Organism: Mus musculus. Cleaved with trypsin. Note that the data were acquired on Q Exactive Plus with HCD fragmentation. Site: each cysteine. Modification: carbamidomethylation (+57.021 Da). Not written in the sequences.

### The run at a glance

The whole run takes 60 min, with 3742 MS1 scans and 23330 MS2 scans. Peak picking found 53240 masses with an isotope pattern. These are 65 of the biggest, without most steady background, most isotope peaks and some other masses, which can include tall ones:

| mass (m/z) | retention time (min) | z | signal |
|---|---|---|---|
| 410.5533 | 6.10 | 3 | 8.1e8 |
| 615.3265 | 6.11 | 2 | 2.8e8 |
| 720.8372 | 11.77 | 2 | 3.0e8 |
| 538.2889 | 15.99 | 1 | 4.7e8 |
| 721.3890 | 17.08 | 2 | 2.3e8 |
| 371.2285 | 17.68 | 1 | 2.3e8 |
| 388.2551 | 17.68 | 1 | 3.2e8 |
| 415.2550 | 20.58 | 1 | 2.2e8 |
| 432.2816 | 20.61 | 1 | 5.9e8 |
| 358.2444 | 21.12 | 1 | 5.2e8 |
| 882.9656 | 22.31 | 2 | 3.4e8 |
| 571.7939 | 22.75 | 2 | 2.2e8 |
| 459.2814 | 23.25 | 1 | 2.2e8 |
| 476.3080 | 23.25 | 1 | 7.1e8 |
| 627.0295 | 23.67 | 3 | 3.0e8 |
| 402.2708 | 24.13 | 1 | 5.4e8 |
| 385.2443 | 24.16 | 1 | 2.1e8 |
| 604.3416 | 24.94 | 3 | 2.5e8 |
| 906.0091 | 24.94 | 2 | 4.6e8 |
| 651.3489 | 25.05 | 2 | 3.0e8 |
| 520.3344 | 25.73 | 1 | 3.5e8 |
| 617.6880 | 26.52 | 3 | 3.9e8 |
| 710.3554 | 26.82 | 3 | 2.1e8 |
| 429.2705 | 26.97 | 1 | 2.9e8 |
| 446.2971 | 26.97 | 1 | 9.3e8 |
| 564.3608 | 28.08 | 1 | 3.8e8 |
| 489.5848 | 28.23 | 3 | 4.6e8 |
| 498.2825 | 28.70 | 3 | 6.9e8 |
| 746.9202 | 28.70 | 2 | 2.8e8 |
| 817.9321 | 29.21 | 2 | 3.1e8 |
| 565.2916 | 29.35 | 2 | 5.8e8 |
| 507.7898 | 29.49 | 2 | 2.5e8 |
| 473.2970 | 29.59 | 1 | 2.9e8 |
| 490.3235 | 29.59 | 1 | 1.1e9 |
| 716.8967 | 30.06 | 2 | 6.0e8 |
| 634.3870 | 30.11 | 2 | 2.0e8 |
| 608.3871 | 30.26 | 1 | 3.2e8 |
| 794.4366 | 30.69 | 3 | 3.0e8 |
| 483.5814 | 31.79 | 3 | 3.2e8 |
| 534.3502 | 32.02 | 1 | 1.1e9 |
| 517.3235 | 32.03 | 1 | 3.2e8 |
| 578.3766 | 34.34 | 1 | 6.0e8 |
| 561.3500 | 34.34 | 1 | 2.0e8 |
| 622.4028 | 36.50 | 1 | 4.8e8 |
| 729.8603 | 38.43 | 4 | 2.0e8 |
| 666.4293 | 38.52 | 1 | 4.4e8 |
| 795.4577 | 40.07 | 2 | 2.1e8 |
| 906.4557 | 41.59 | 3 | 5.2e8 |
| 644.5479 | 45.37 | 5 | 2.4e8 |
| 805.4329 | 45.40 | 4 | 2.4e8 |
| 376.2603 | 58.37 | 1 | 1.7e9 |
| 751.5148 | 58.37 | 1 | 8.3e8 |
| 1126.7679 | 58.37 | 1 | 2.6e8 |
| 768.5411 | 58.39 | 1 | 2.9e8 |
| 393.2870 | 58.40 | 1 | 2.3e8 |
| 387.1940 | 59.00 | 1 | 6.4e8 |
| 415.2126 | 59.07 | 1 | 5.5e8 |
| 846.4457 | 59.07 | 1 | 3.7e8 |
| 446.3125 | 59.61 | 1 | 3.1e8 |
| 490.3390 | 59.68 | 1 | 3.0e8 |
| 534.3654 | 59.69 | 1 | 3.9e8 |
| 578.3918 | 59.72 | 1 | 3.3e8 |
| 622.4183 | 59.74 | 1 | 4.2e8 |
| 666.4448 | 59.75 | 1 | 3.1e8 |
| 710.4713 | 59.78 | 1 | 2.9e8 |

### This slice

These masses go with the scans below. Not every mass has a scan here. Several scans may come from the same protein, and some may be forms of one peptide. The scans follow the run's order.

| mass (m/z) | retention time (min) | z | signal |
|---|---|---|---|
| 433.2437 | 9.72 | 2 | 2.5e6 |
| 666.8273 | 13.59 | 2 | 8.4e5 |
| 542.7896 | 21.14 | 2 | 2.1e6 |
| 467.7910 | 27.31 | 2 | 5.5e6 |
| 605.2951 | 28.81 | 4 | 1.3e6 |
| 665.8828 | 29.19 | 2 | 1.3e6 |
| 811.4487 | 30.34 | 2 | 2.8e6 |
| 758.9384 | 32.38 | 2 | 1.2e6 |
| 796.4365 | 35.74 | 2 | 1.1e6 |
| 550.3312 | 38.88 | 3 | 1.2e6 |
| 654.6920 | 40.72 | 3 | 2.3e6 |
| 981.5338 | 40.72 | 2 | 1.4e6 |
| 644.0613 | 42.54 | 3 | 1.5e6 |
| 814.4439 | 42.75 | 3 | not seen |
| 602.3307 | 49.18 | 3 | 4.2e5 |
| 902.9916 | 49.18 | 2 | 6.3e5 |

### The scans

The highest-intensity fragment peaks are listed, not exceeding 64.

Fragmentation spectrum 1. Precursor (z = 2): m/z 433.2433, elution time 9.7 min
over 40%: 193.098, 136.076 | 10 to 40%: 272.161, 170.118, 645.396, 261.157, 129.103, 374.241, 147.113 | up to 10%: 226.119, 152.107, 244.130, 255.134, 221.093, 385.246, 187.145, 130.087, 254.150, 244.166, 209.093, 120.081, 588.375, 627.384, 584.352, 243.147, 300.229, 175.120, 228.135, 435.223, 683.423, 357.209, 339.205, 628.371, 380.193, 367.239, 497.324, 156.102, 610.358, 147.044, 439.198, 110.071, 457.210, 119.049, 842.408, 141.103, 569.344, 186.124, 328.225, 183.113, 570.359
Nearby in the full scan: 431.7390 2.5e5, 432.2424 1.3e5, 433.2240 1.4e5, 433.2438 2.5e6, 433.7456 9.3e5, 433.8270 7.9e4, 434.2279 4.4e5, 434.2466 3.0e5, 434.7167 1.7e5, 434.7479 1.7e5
Assignment: GYGK[+86.0368]INK
Certainty: probable, 90%
Source protein: Large ribosomal subunit protein uL30 (Rpl7, P14148)
Fragment assignments:
m/z 193.10: a2
m/z 136.08: Imm-Y
m/z 272.16: int. GK[+86.0368]
m/z 645.40: y5
m/z 261.16: y2
m/z 129.10: y1-H2O
m/z 374.24: y3
m/z 147.11: y1
m/z 244.13: y2-NH3
m/z 221.09: b2
m/z 385.25: int. GK[+86.0368]I
m/z 130.09: y1-NH3
m/z 244.17: int. GK[+86.0368]-CO
m/z 588.38: y4
m/z 243.15: y2-H2O
m/z 300.23: int. K[+86.0368]I-CO
m/z 228.14: int. IN
m/z 435.22: int. YGK[+86.0368]
m/z 628.37: y5-NH3
m/z 328.23: int. K[+86.0368]I
m/z 570.36: y4-H2O

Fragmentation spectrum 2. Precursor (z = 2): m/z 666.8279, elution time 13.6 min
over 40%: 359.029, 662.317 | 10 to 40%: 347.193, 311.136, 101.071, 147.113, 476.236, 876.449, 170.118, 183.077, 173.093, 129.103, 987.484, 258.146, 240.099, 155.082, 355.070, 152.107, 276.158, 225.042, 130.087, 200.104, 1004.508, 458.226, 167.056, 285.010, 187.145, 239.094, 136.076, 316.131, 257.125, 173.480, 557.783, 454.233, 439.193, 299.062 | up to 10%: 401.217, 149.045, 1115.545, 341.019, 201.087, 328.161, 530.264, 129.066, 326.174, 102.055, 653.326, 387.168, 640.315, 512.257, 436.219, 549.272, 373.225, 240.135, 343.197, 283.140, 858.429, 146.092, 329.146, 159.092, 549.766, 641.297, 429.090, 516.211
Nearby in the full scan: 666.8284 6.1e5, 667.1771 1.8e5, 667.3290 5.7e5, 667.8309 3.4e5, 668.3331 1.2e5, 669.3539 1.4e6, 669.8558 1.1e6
Assignment: EAQQK[+86.0368]WEAEK
Certainty: probable, 90%
Source protein: Leucine--tRNA ligase, cytoplasmic (Lars1, Q8BMJ2)
Fragment assignments:
m/z 662.32: y5
m/z 347.19: y3
m/z 311.14: b3-H2O
m/z 101.07: Imm-Q
m/z 147.11: y1
m/z 476.24: y4
m/z 876.45: y6
m/z 183.08: b2-H2O
m/z 173.09: a2
m/z 129.10: y1-H2O
m/z 987.48: y7-NH3
m/z 258.15: y2-H2O
m/z 276.16: y2
m/z 130.09: y1-NH3
m/z 200.10: int. AQ
m/z 1004.51: y7
m/z 458.23: y4-H2O
m/z 316.13: int. WE
m/z 257.13: int. QQ
m/z 557.78: y8-H2O++
m/z 439.19: b4-H2O
m/z 401.22: int. K[+86.0368]W
m/z 1115.55: y8-NH3
m/z 201.09: b2
m/z 328.16: int. AQQ
m/z 530.26: int. K[+86.0368]WE
m/z 102.06: a1
m/z 653.33: b5-H2O
m/z 387.17: int. WEA
m/z 373.23: int. K[+86.0368]W-CO
m/z 343.20: int. QK[+86.0368]
m/z 858.43: y6-H2O
m/z 329.15: b3
m/z 159.09: Imm-W
m/z 516.21: int. WEAE

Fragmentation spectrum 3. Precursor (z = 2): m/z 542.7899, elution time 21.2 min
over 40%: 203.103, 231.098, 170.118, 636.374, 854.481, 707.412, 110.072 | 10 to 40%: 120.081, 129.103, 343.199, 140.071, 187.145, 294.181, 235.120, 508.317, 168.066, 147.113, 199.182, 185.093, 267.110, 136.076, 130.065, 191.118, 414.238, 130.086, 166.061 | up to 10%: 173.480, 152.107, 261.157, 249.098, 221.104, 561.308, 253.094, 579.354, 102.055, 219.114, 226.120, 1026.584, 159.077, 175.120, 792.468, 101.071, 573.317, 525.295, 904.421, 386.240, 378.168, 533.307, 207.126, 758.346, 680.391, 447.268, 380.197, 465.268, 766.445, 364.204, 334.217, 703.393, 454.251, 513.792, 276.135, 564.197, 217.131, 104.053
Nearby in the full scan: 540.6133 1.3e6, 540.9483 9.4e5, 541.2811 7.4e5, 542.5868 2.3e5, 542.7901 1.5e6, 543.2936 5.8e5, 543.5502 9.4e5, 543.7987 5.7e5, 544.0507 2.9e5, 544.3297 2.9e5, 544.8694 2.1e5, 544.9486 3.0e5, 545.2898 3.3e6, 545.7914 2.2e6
Assignment: TEFAGAK[+86.0368]FK
Certainty: probable, 90%
Source protein: Mitochondrial import inner membrane translocase subunit TIM44 (Timm44, O35857)
Fragment assignments:
m/z 203.10: a2
m/z 231.10: b2
m/z 636.37: y5
m/z 854.48: y7
m/z 707.41: y6
m/z 120.08: Imm-F
m/z 129.10: y1-H2O
m/z 343.20: int. GAK[+86.0368]
m/z 294.18: y2
m/z 508.32: y3
m/z 147.11: y1
m/z 191.12: int. FA-CO
m/z 414.24: int. AGAK[+86.0368]
m/z 130.09: y1-NH3
m/z 579.35: y4
m/z 102.06: Imm-E
m/z 219.11: int. FA
m/z 378.17: b3
m/z 276.14: int. FAG

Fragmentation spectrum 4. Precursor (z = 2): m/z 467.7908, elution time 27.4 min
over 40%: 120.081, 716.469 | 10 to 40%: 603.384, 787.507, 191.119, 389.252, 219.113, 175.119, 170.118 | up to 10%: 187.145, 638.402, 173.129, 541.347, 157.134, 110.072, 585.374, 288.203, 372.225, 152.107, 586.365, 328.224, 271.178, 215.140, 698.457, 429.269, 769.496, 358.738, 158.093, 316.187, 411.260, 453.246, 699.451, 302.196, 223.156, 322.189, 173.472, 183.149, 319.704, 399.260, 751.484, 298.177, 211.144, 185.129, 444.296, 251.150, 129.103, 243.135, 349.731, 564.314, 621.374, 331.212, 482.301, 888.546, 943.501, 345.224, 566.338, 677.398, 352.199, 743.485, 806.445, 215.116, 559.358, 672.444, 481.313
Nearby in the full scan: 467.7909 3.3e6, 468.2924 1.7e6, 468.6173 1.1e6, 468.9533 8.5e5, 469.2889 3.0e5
Assignment: FALK[+86.0368]TLR
Certainty: probable, 90%
Source protein: Large ribosomal subunit protein uL30 (Rpl7, P14148)
Fragment assignments:
m/z 120.08: Imm-F
m/z 716.47: y5
m/z 603.38: y4
m/z 787.51: y6
m/z 191.12: a2
m/z 389.25: y3
m/z 219.11: b2
m/z 175.12: y1
m/z 187.15: int. TL-CO
m/z 157.13: int. AL-CO
m/z 585.37: y4-H2O
m/z 288.20: y2
m/z 372.23: y3-NH3
m/z 328.22: int. LK[+86.0368]
m/z 271.18: y2-NH3
m/z 215.14: int. TL
m/z 698.46: y5-H2O
m/z 429.27: int. LK[+86.0368]T
m/z 769.50: y6-H2O
m/z 358.74: y5++
m/z 158.09: y1-NH3
m/z 316.19: int. K[+86.0368]T
m/z 411.26: int. LK[+86.0368]T-H2O
m/z 302.20: y4++
m/z 399.26: int. ALK[+86.0368]
m/z 298.18: int. K[+86.0368]T-H2O
m/z 185.13: int. AL
m/z 349.73: y5-H2O++

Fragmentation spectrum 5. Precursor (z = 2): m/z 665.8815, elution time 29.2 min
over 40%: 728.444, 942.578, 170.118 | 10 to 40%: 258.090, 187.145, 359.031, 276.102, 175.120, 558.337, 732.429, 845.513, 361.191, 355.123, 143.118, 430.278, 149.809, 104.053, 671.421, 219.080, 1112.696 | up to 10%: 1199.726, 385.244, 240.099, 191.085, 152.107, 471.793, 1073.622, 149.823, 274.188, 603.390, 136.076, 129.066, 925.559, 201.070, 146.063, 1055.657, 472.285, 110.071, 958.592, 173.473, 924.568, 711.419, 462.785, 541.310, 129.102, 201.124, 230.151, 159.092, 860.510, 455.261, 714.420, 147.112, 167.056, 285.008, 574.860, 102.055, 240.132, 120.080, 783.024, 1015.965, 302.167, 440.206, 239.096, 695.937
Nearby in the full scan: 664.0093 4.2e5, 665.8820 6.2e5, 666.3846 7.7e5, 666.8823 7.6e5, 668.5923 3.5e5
Assignment: MSGIK[+86.0368]GLQGVVR
Certainty: probable, 90%
Source protein: Protein EFR3 homolog B (Efr3b, Q6ZQ18)
Fragment assignments:
m/z 728.44: y7
m/z 942.58: y8
m/z 258.09: b3-H2O
m/z 276.10: b3
m/z 175.12: y1
m/z 558.34: y5
m/z 430.28: y4
m/z 104.05: Imm-M
m/z 671.42: y6
m/z 219.08: b2
m/z 1112.70: y10
m/z 1199.73: y11
m/z 385.24: int. GIK[+86.0368]
m/z 191.09: a2
m/z 471.79: y8++
m/z 274.19: y2
m/z 925.56: y8-NH3
m/z 201.07: b2-H2O
m/z 1055.66: y9
m/z 711.42: y7-NH3
m/z 541.31: y5-NH3

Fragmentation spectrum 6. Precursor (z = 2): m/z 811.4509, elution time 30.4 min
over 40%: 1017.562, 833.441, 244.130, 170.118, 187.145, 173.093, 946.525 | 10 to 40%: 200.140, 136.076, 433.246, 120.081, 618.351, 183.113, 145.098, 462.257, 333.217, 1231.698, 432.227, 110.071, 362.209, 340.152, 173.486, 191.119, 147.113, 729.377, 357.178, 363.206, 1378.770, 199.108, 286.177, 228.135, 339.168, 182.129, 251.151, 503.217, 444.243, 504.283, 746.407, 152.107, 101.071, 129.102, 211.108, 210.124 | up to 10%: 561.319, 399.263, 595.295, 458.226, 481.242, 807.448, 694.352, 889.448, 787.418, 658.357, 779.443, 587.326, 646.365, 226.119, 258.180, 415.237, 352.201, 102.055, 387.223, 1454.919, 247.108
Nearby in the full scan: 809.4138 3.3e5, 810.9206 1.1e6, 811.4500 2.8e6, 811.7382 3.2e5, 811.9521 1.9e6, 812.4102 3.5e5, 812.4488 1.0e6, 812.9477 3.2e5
Assignment: TAAFK[+86.0368]AISQGVESVK
Certainty: probable, 90%
Source protein: Mitochondrial import inner membrane translocase subunit TIM44 (Timm44, O35857)
Fragment assignments:
m/z 1017.56: y10
m/z 833.44: y8
m/z 244.13: b3
m/z 173.09: b2
m/z 946.53: y9
m/z 433.25: int. AFK[+86.0368]
m/z 120.08: Imm-F
m/z 618.35: y6
m/z 145.10: a2
m/z 462.26: y4
m/z 333.22: y3
m/z 1231.70: y11
m/z 362.21: int. FK[+86.0368]
m/z 147.11: y1
m/z 729.38: y7-NH3
m/z 1378.77: y12
m/z 286.18: int. K[+86.0368]A
m/z 444.24: y4-H2O
m/z 504.28: int. AAFK[+86.0368]
m/z 746.41: y7
m/z 101.07: Imm-Q
m/z 129.10: y1-H2O
m/z 561.32: y5
m/z 399.26: int. K[+86.0368]AI
m/z 658.36: b6-H2O
m/z 587.33: b5-H2O
m/z 226.12: b3-H2O
m/z 258.18: int. K[+86.0368]A-CO
m/z 102.06: Imm-E

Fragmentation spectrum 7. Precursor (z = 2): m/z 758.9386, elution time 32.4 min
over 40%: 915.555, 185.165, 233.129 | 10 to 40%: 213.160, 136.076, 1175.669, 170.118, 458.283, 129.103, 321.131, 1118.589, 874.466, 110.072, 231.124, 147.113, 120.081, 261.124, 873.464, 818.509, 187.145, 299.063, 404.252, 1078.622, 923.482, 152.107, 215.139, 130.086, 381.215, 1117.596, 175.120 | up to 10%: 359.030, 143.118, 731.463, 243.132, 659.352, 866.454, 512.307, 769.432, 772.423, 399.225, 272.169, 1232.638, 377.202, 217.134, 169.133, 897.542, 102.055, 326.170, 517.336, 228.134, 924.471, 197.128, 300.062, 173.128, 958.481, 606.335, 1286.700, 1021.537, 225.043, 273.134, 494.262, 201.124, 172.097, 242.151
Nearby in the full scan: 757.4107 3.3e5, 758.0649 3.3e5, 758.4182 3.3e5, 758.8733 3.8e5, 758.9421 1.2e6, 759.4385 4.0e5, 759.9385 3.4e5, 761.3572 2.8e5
Assignment: VLEPYPSK[+86.0368]LSGLK
Certainty: probable, 90%
Source protein: Leucine--tRNA ligase, cytoplasmic (Lars1, Q8BMJ2)
Fragment assignments:
m/z 915.56: y8
m/z 185.17: a2
m/z 233.13: int. PY-CO
m/z 213.16: b2
m/z 136.08: Imm-Y
m/z 1175.67: y10
m/z 458.28: y8++
m/z 129.10: y1-H2O
m/z 147.11: y1
m/z 261.12: int. PY
m/z 818.51: y7
m/z 404.25: y4
m/z 1078.62: y9
m/z 130.09: y1-NH3
m/z 381.22: int. PSK[+86.0368]-H2O
m/z 731.46: y6
m/z 512.31: int. PSK[+86.0368]L
m/z 772.42: int. PYPSK[+86.0368]L
m/z 399.23: int. PSK[+86.0368]
m/z 897.54: y8-H2O
m/z 102.06: Imm-E
m/z 517.34: y5
m/z 173.13: int. LS-CO
m/z 1286.70: y11-H2O
m/z 201.12: int. LS

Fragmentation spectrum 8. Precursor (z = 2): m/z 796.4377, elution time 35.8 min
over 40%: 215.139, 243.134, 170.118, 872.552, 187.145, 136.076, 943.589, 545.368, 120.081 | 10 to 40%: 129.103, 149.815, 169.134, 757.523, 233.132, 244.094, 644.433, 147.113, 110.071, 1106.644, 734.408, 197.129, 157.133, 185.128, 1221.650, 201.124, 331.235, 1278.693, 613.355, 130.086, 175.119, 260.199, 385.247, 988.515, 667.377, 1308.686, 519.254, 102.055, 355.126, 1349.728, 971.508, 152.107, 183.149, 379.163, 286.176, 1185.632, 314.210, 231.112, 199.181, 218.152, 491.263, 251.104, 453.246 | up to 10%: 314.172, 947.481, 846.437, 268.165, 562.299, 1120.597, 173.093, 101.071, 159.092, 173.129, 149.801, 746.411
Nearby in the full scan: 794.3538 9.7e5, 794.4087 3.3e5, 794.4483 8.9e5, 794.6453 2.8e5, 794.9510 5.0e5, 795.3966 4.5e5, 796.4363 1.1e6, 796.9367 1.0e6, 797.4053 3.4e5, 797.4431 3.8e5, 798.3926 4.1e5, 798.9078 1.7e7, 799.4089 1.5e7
Assignment: LEAGDYADLVK[+86.0368]ALK
Certainty: probable, 90%
Source protein: Cytoskeleton-associated protein 5 (Ckap5, A2AGT5)
Fragment assignments:
m/z 215.14: a2
m/z 243.13: b2
m/z 872.55: y7
m/z 136.08: Imm-Y
m/z 943.59: y8
m/z 545.37: y4
m/z 129.10: y1-H2O
m/z 757.52: y6
m/z 244.09: int. AGD
m/z 644.43: y5
m/z 147.11: y1
m/z 1106.64: y9
m/z 157.13: int. AL-CO
m/z 185.13: int. AL
m/z 1221.65: y10
m/z 331.24: y3
m/z 1278.69: y11
m/z 130.09: y1-NH3
m/z 260.20: y2
m/z 385.25: int. VK[+86.0368]A
m/z 102.06: Imm-E
m/z 1349.73: y12
m/z 286.18: a3
m/z 314.21: y3-NH3
m/z 314.17: b3

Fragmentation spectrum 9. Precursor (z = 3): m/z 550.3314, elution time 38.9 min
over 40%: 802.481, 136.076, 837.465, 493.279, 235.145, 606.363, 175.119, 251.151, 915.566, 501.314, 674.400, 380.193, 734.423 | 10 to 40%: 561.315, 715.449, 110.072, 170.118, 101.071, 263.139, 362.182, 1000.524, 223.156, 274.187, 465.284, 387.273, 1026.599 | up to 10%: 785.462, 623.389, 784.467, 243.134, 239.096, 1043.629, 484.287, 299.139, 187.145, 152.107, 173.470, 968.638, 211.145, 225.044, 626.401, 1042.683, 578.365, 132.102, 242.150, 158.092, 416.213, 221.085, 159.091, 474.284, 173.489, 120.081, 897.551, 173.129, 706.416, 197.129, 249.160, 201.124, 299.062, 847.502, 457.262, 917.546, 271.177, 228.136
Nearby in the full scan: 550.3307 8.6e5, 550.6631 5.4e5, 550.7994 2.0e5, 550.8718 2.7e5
Assignment: HLEILQLSK[+86.0368]NLVR
Certainty: probable, 90%
Source protein: Leucine-rich repeat-containing protein 4B (Lrrc4b, P0C192)
Fragment assignments:
m/z 802.48: y6
m/z 493.28: b4
m/z 606.36: b5
m/z 175.12: y1
m/z 251.15: b2
m/z 915.57: y7
m/z 501.31: y4
m/z 380.19: b3
m/z 734.42: b6
m/z 715.45: y5
m/z 110.07: Imm-H
m/z 101.07: Imm-Q
m/z 362.18: b3-H2O
m/z 223.16: a2
m/z 274.19: y2
m/z 465.28: a4
m/z 387.27: y3
m/z 1026.60: y8-NH3
m/z 785.46: y6-NH3
m/z 784.47: y6-H2O
m/z 243.13: int. LE
m/z 1043.63: y8
m/z 484.29: y4-NH3
m/z 626.40: y10-H2O++
m/z 578.37: a5
m/z 242.15: int. LQ
m/z 158.09: y1-NH3
m/z 416.21: int. SK[+86.0368]N
m/z 897.55: y7-H2O
m/z 173.13: int. LS-CO
m/z 201.12: int. LS
m/z 847.50: b7
m/z 228.14: int. NL

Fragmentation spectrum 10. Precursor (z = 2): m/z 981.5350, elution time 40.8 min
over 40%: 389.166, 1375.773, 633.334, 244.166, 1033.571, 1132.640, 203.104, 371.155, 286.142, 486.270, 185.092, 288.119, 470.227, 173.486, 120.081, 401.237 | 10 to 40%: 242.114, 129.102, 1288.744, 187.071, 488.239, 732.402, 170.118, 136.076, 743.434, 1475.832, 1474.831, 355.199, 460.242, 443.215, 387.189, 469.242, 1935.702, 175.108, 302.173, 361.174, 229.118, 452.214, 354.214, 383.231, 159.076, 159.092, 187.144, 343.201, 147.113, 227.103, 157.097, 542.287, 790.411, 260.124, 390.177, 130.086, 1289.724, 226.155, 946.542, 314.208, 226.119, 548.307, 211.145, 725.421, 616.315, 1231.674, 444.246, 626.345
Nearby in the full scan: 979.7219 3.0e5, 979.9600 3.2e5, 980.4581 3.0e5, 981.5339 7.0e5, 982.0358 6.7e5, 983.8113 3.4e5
Assignment: TTGEVVSGVVSK[+86.0368]VFNQPK
Certainty: probable, 90%
Source protein: Cytoskeleton-associated protein 5 (Ckap5, A2AGT5)
Fragment assignments:
m/z 389.17: b4
m/z 1375.77: y12
m/z 633.33: y5
m/z 244.17: y2
m/z 1033.57: y8
m/z 1132.64: y9
m/z 203.10: b2
m/z 371.16: b4-H2O
m/z 286.14: int. GEV
m/z 486.27: y4
m/z 185.09: b2-H2O
m/z 288.12: int. TGE
m/z 470.23: b5-H2O
m/z 120.08: Imm-F
m/z 242.11: b3-H2O
m/z 129.10: y1-H2O
m/z 1288.74: y11
m/z 187.07: int. GE
m/z 488.24: b5
m/z 732.40: y6
m/z 1475.83: y13 M+1
m/z 1474.83: y13
m/z 355.20: y3-NH3
m/z 460.24: a5
m/z 387.19: int. TGEV
m/z 469.24: y4-NH3
m/z 175.11: a2
m/z 302.17: int. SK[+86.0368]
m/z 361.17: a4
m/z 229.12: int. EV
m/z 354.21: y3-H2O
m/z 159.08: int. TG
m/z 343.20: int. VVSG
m/z 147.11: y1
m/z 157.10: int. GV
m/z 260.12: b3
m/z 390.18: int. FNQ
m/z 130.09: y1-NH3
m/z 226.16: y2-H2O
m/z 946.54: y7
m/z 314.21: int. K[+86.0368]V
m/z 226.12: int. QP
m/z 548.31: int. SK[+86.0368]VF
m/z 616.32: y5-NH3

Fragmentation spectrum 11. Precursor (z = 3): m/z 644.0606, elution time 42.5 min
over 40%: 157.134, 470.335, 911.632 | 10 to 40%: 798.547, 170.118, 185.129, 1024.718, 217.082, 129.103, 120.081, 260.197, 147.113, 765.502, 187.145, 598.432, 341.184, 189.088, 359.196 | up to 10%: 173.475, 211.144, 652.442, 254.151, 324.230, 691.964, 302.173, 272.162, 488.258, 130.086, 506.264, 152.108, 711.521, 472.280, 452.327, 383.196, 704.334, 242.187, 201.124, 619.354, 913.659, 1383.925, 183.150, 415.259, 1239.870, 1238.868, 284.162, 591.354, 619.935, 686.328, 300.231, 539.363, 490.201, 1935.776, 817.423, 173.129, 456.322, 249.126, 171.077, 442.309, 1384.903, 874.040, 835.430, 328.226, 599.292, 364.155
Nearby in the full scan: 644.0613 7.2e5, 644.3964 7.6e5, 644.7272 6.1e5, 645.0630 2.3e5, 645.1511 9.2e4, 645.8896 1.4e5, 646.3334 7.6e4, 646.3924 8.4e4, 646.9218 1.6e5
Assignment: ALSEFGSK[+86.0368]IISLKPIIK
Certainty: probable, 90%
Source protein: Cytoskeleton-associated protein 5 (Ckap5, A2AGT5)
Fragment assignments:
m/z 157.13: a2
m/z 470.34: y4
m/z 911.63: y8
m/z 798.55: y7
m/z 185.13: b2
m/z 1024.72: y9
m/z 217.08: int. SE
m/z 129.10: y1-H2O
m/z 120.08: Imm-F
m/z 260.20: y2
m/z 147.11: y1
m/z 187.15: y3++
m/z 598.43: y5
m/z 341.18: int. GSK[+86.0368]-H2O
m/z 189.09: int. SE-CO
m/z 359.20: int. GSK[+86.0368]
m/z 211.14: int. PI
m/z 254.15: b3-H2O
m/z 324.23: int. PII
m/z 691.96: y12++
m/z 302.17: int. SK[+86.0368]
m/z 272.16: b3
m/z 130.09: y1-NH3
m/z 506.26: int. FGSK[+86.0368]
m/z 711.52: y6
m/z 472.28: int. GSK[+86.0368]I
m/z 452.33: y4-H2O
m/z 383.20: b4-H2O
m/z 242.19: y2-H2O
m/z 201.12: int. LS
m/z 183.15: int. PI-CO
m/z 415.26: int. SK[+86.0368]I
m/z 1239.87: y10 M+1
m/z 1238.87: y10
m/z 284.16: int. SK[+86.0368]-H2O
m/z 619.94: y10++
m/z 300.23: int. K[+86.0368]I-CO
m/z 173.13: int. LS-CO
m/z 456.32: y8++
m/z 328.23: int. K[+86.0368]I
m/z 364.16: int. SEF

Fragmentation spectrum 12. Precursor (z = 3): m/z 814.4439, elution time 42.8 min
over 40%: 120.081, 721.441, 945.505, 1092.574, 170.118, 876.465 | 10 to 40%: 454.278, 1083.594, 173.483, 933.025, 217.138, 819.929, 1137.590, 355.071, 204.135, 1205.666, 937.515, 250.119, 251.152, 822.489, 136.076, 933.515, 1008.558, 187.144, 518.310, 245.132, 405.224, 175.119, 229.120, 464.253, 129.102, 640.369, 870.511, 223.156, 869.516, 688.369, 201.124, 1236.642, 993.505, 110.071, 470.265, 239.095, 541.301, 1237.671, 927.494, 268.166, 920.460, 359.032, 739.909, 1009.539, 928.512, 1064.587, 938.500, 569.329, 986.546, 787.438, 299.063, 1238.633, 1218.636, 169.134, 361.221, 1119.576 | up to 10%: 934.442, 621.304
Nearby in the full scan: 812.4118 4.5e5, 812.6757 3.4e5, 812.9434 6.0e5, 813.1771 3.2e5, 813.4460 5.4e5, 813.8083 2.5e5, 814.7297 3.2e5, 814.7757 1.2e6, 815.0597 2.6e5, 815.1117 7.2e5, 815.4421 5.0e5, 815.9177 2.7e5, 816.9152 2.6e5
Assignment: no peptide assigned

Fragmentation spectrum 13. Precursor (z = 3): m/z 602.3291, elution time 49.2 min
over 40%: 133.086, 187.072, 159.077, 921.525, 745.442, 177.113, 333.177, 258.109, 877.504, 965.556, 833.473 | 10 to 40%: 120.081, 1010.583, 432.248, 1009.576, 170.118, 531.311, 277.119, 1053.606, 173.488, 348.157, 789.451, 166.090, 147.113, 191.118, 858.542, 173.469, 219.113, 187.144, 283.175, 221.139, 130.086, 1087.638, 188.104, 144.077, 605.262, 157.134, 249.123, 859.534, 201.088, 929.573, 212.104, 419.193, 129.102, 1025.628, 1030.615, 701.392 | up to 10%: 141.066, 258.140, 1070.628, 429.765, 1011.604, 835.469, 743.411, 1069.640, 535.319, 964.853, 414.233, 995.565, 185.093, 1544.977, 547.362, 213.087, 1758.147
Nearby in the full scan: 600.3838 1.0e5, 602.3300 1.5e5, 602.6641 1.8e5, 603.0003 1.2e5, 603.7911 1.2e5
Assignment: DAAFEALGTALK[+86.0368]VVGEK
Certainty: probable, 90%
Source protein: Cytoskeleton-associated protein 5 (Ckap5, A2AGT5)
Fragment assignments:
m/z 187.07: b2
m/z 159.08: a2
m/z 745.44: y6
m/z 333.18: y3
m/z 258.11: b3
m/z 120.08: Imm-F
m/z 432.25: y4
m/z 531.31: y5
m/z 348.16: int. AFE
m/z 147.11: y1
m/z 858.54: y7
m/z 130.09: y1-NH3
m/z 1087.64: y10
m/z 605.26: b6
m/z 929.57: y8
m/z 419.19: int. AAFE
m/z 129.10: y1-H2O
m/z 1030.62: y9
m/z 258.14: y2-H2O
m/z 1070.63: y10-NH3
m/z 429.77: y7++
m/z 1069.64: y10-H2O
m/z 535.32: y10-H2O++
m/z 414.23: y4-H2O

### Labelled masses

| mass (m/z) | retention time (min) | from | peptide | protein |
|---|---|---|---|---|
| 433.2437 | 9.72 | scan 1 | GYGK[+86.0368]INK | Rpl7 |
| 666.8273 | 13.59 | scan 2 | EAQQK[+86.0368]WEAEK | Lars1 |
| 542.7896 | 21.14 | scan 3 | TEFAGAK[+86.0368]FK | Timm44 |
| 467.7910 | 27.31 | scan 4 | FALK[+86.0368]TLR | Rpl7 |
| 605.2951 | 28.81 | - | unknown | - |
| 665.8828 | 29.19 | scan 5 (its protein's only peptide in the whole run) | MSGIK[+86.0368]GLQGVVR | Efr3b (rests on one peptide) |
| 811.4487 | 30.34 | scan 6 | TAAFK[+86.0368]AISQGVESVK | Timm44 |
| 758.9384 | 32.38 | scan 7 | VLEPYPSK[+86.0368]LSGLK | Lars1 |
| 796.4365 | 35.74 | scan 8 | LEAGDYADLVK[+86.0368]ALK | Ckap5 |
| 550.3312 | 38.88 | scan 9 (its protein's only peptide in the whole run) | HLEILQLSK[+86.0368]NLVR | Lrrc4b (rests on one peptide) |
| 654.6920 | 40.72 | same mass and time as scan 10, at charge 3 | TTGEVVSGVVSK[+86.0368]VFNQPK | Ckap5 |
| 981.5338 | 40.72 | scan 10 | TTGEVVSGVVSK[+86.0368]VFNQPK | Ckap5 |
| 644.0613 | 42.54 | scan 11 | ALSEFGSK[+86.0368]IISLKPIIK | Ckap5 |
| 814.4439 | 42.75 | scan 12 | unknown | - |
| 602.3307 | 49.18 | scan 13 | DAAFEALGTALK[+86.0368]VVGEK | Ckap5 |
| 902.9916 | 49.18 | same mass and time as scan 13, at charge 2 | DAAFEALGTALK[+86.0368]VVGEK | Ckap5 |

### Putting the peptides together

- Scans 1 and 4: 2 peptides of Large ribosomal subunit protein uL30 (Rpl7, P14148). These scans cover residues 59-65 and 180-186 of its 270 residues.
- Scans 2 and 7: 2 peptides of Leucine--tRNA ligase, cytoplasmic (Lars1, Q8BMJ2). These scans cover residues 19-28 and 273-285 of its 1178 residues.
- Scans 3 and 6: 2 peptides of Mitochondrial import inner membrane translocase subunit TIM44 (Timm44, O35857). These scans cover residues 173-187 and 211-219 of its 452 residues.
- Scans 8, 10, 11 and 13: 4 peptides of Cytoskeleton-associated protein 5 (Ckap5, A2AGT5). These scans cover residues 85-102, 151-167, 312-325 and 457-473 of its 2032 residues.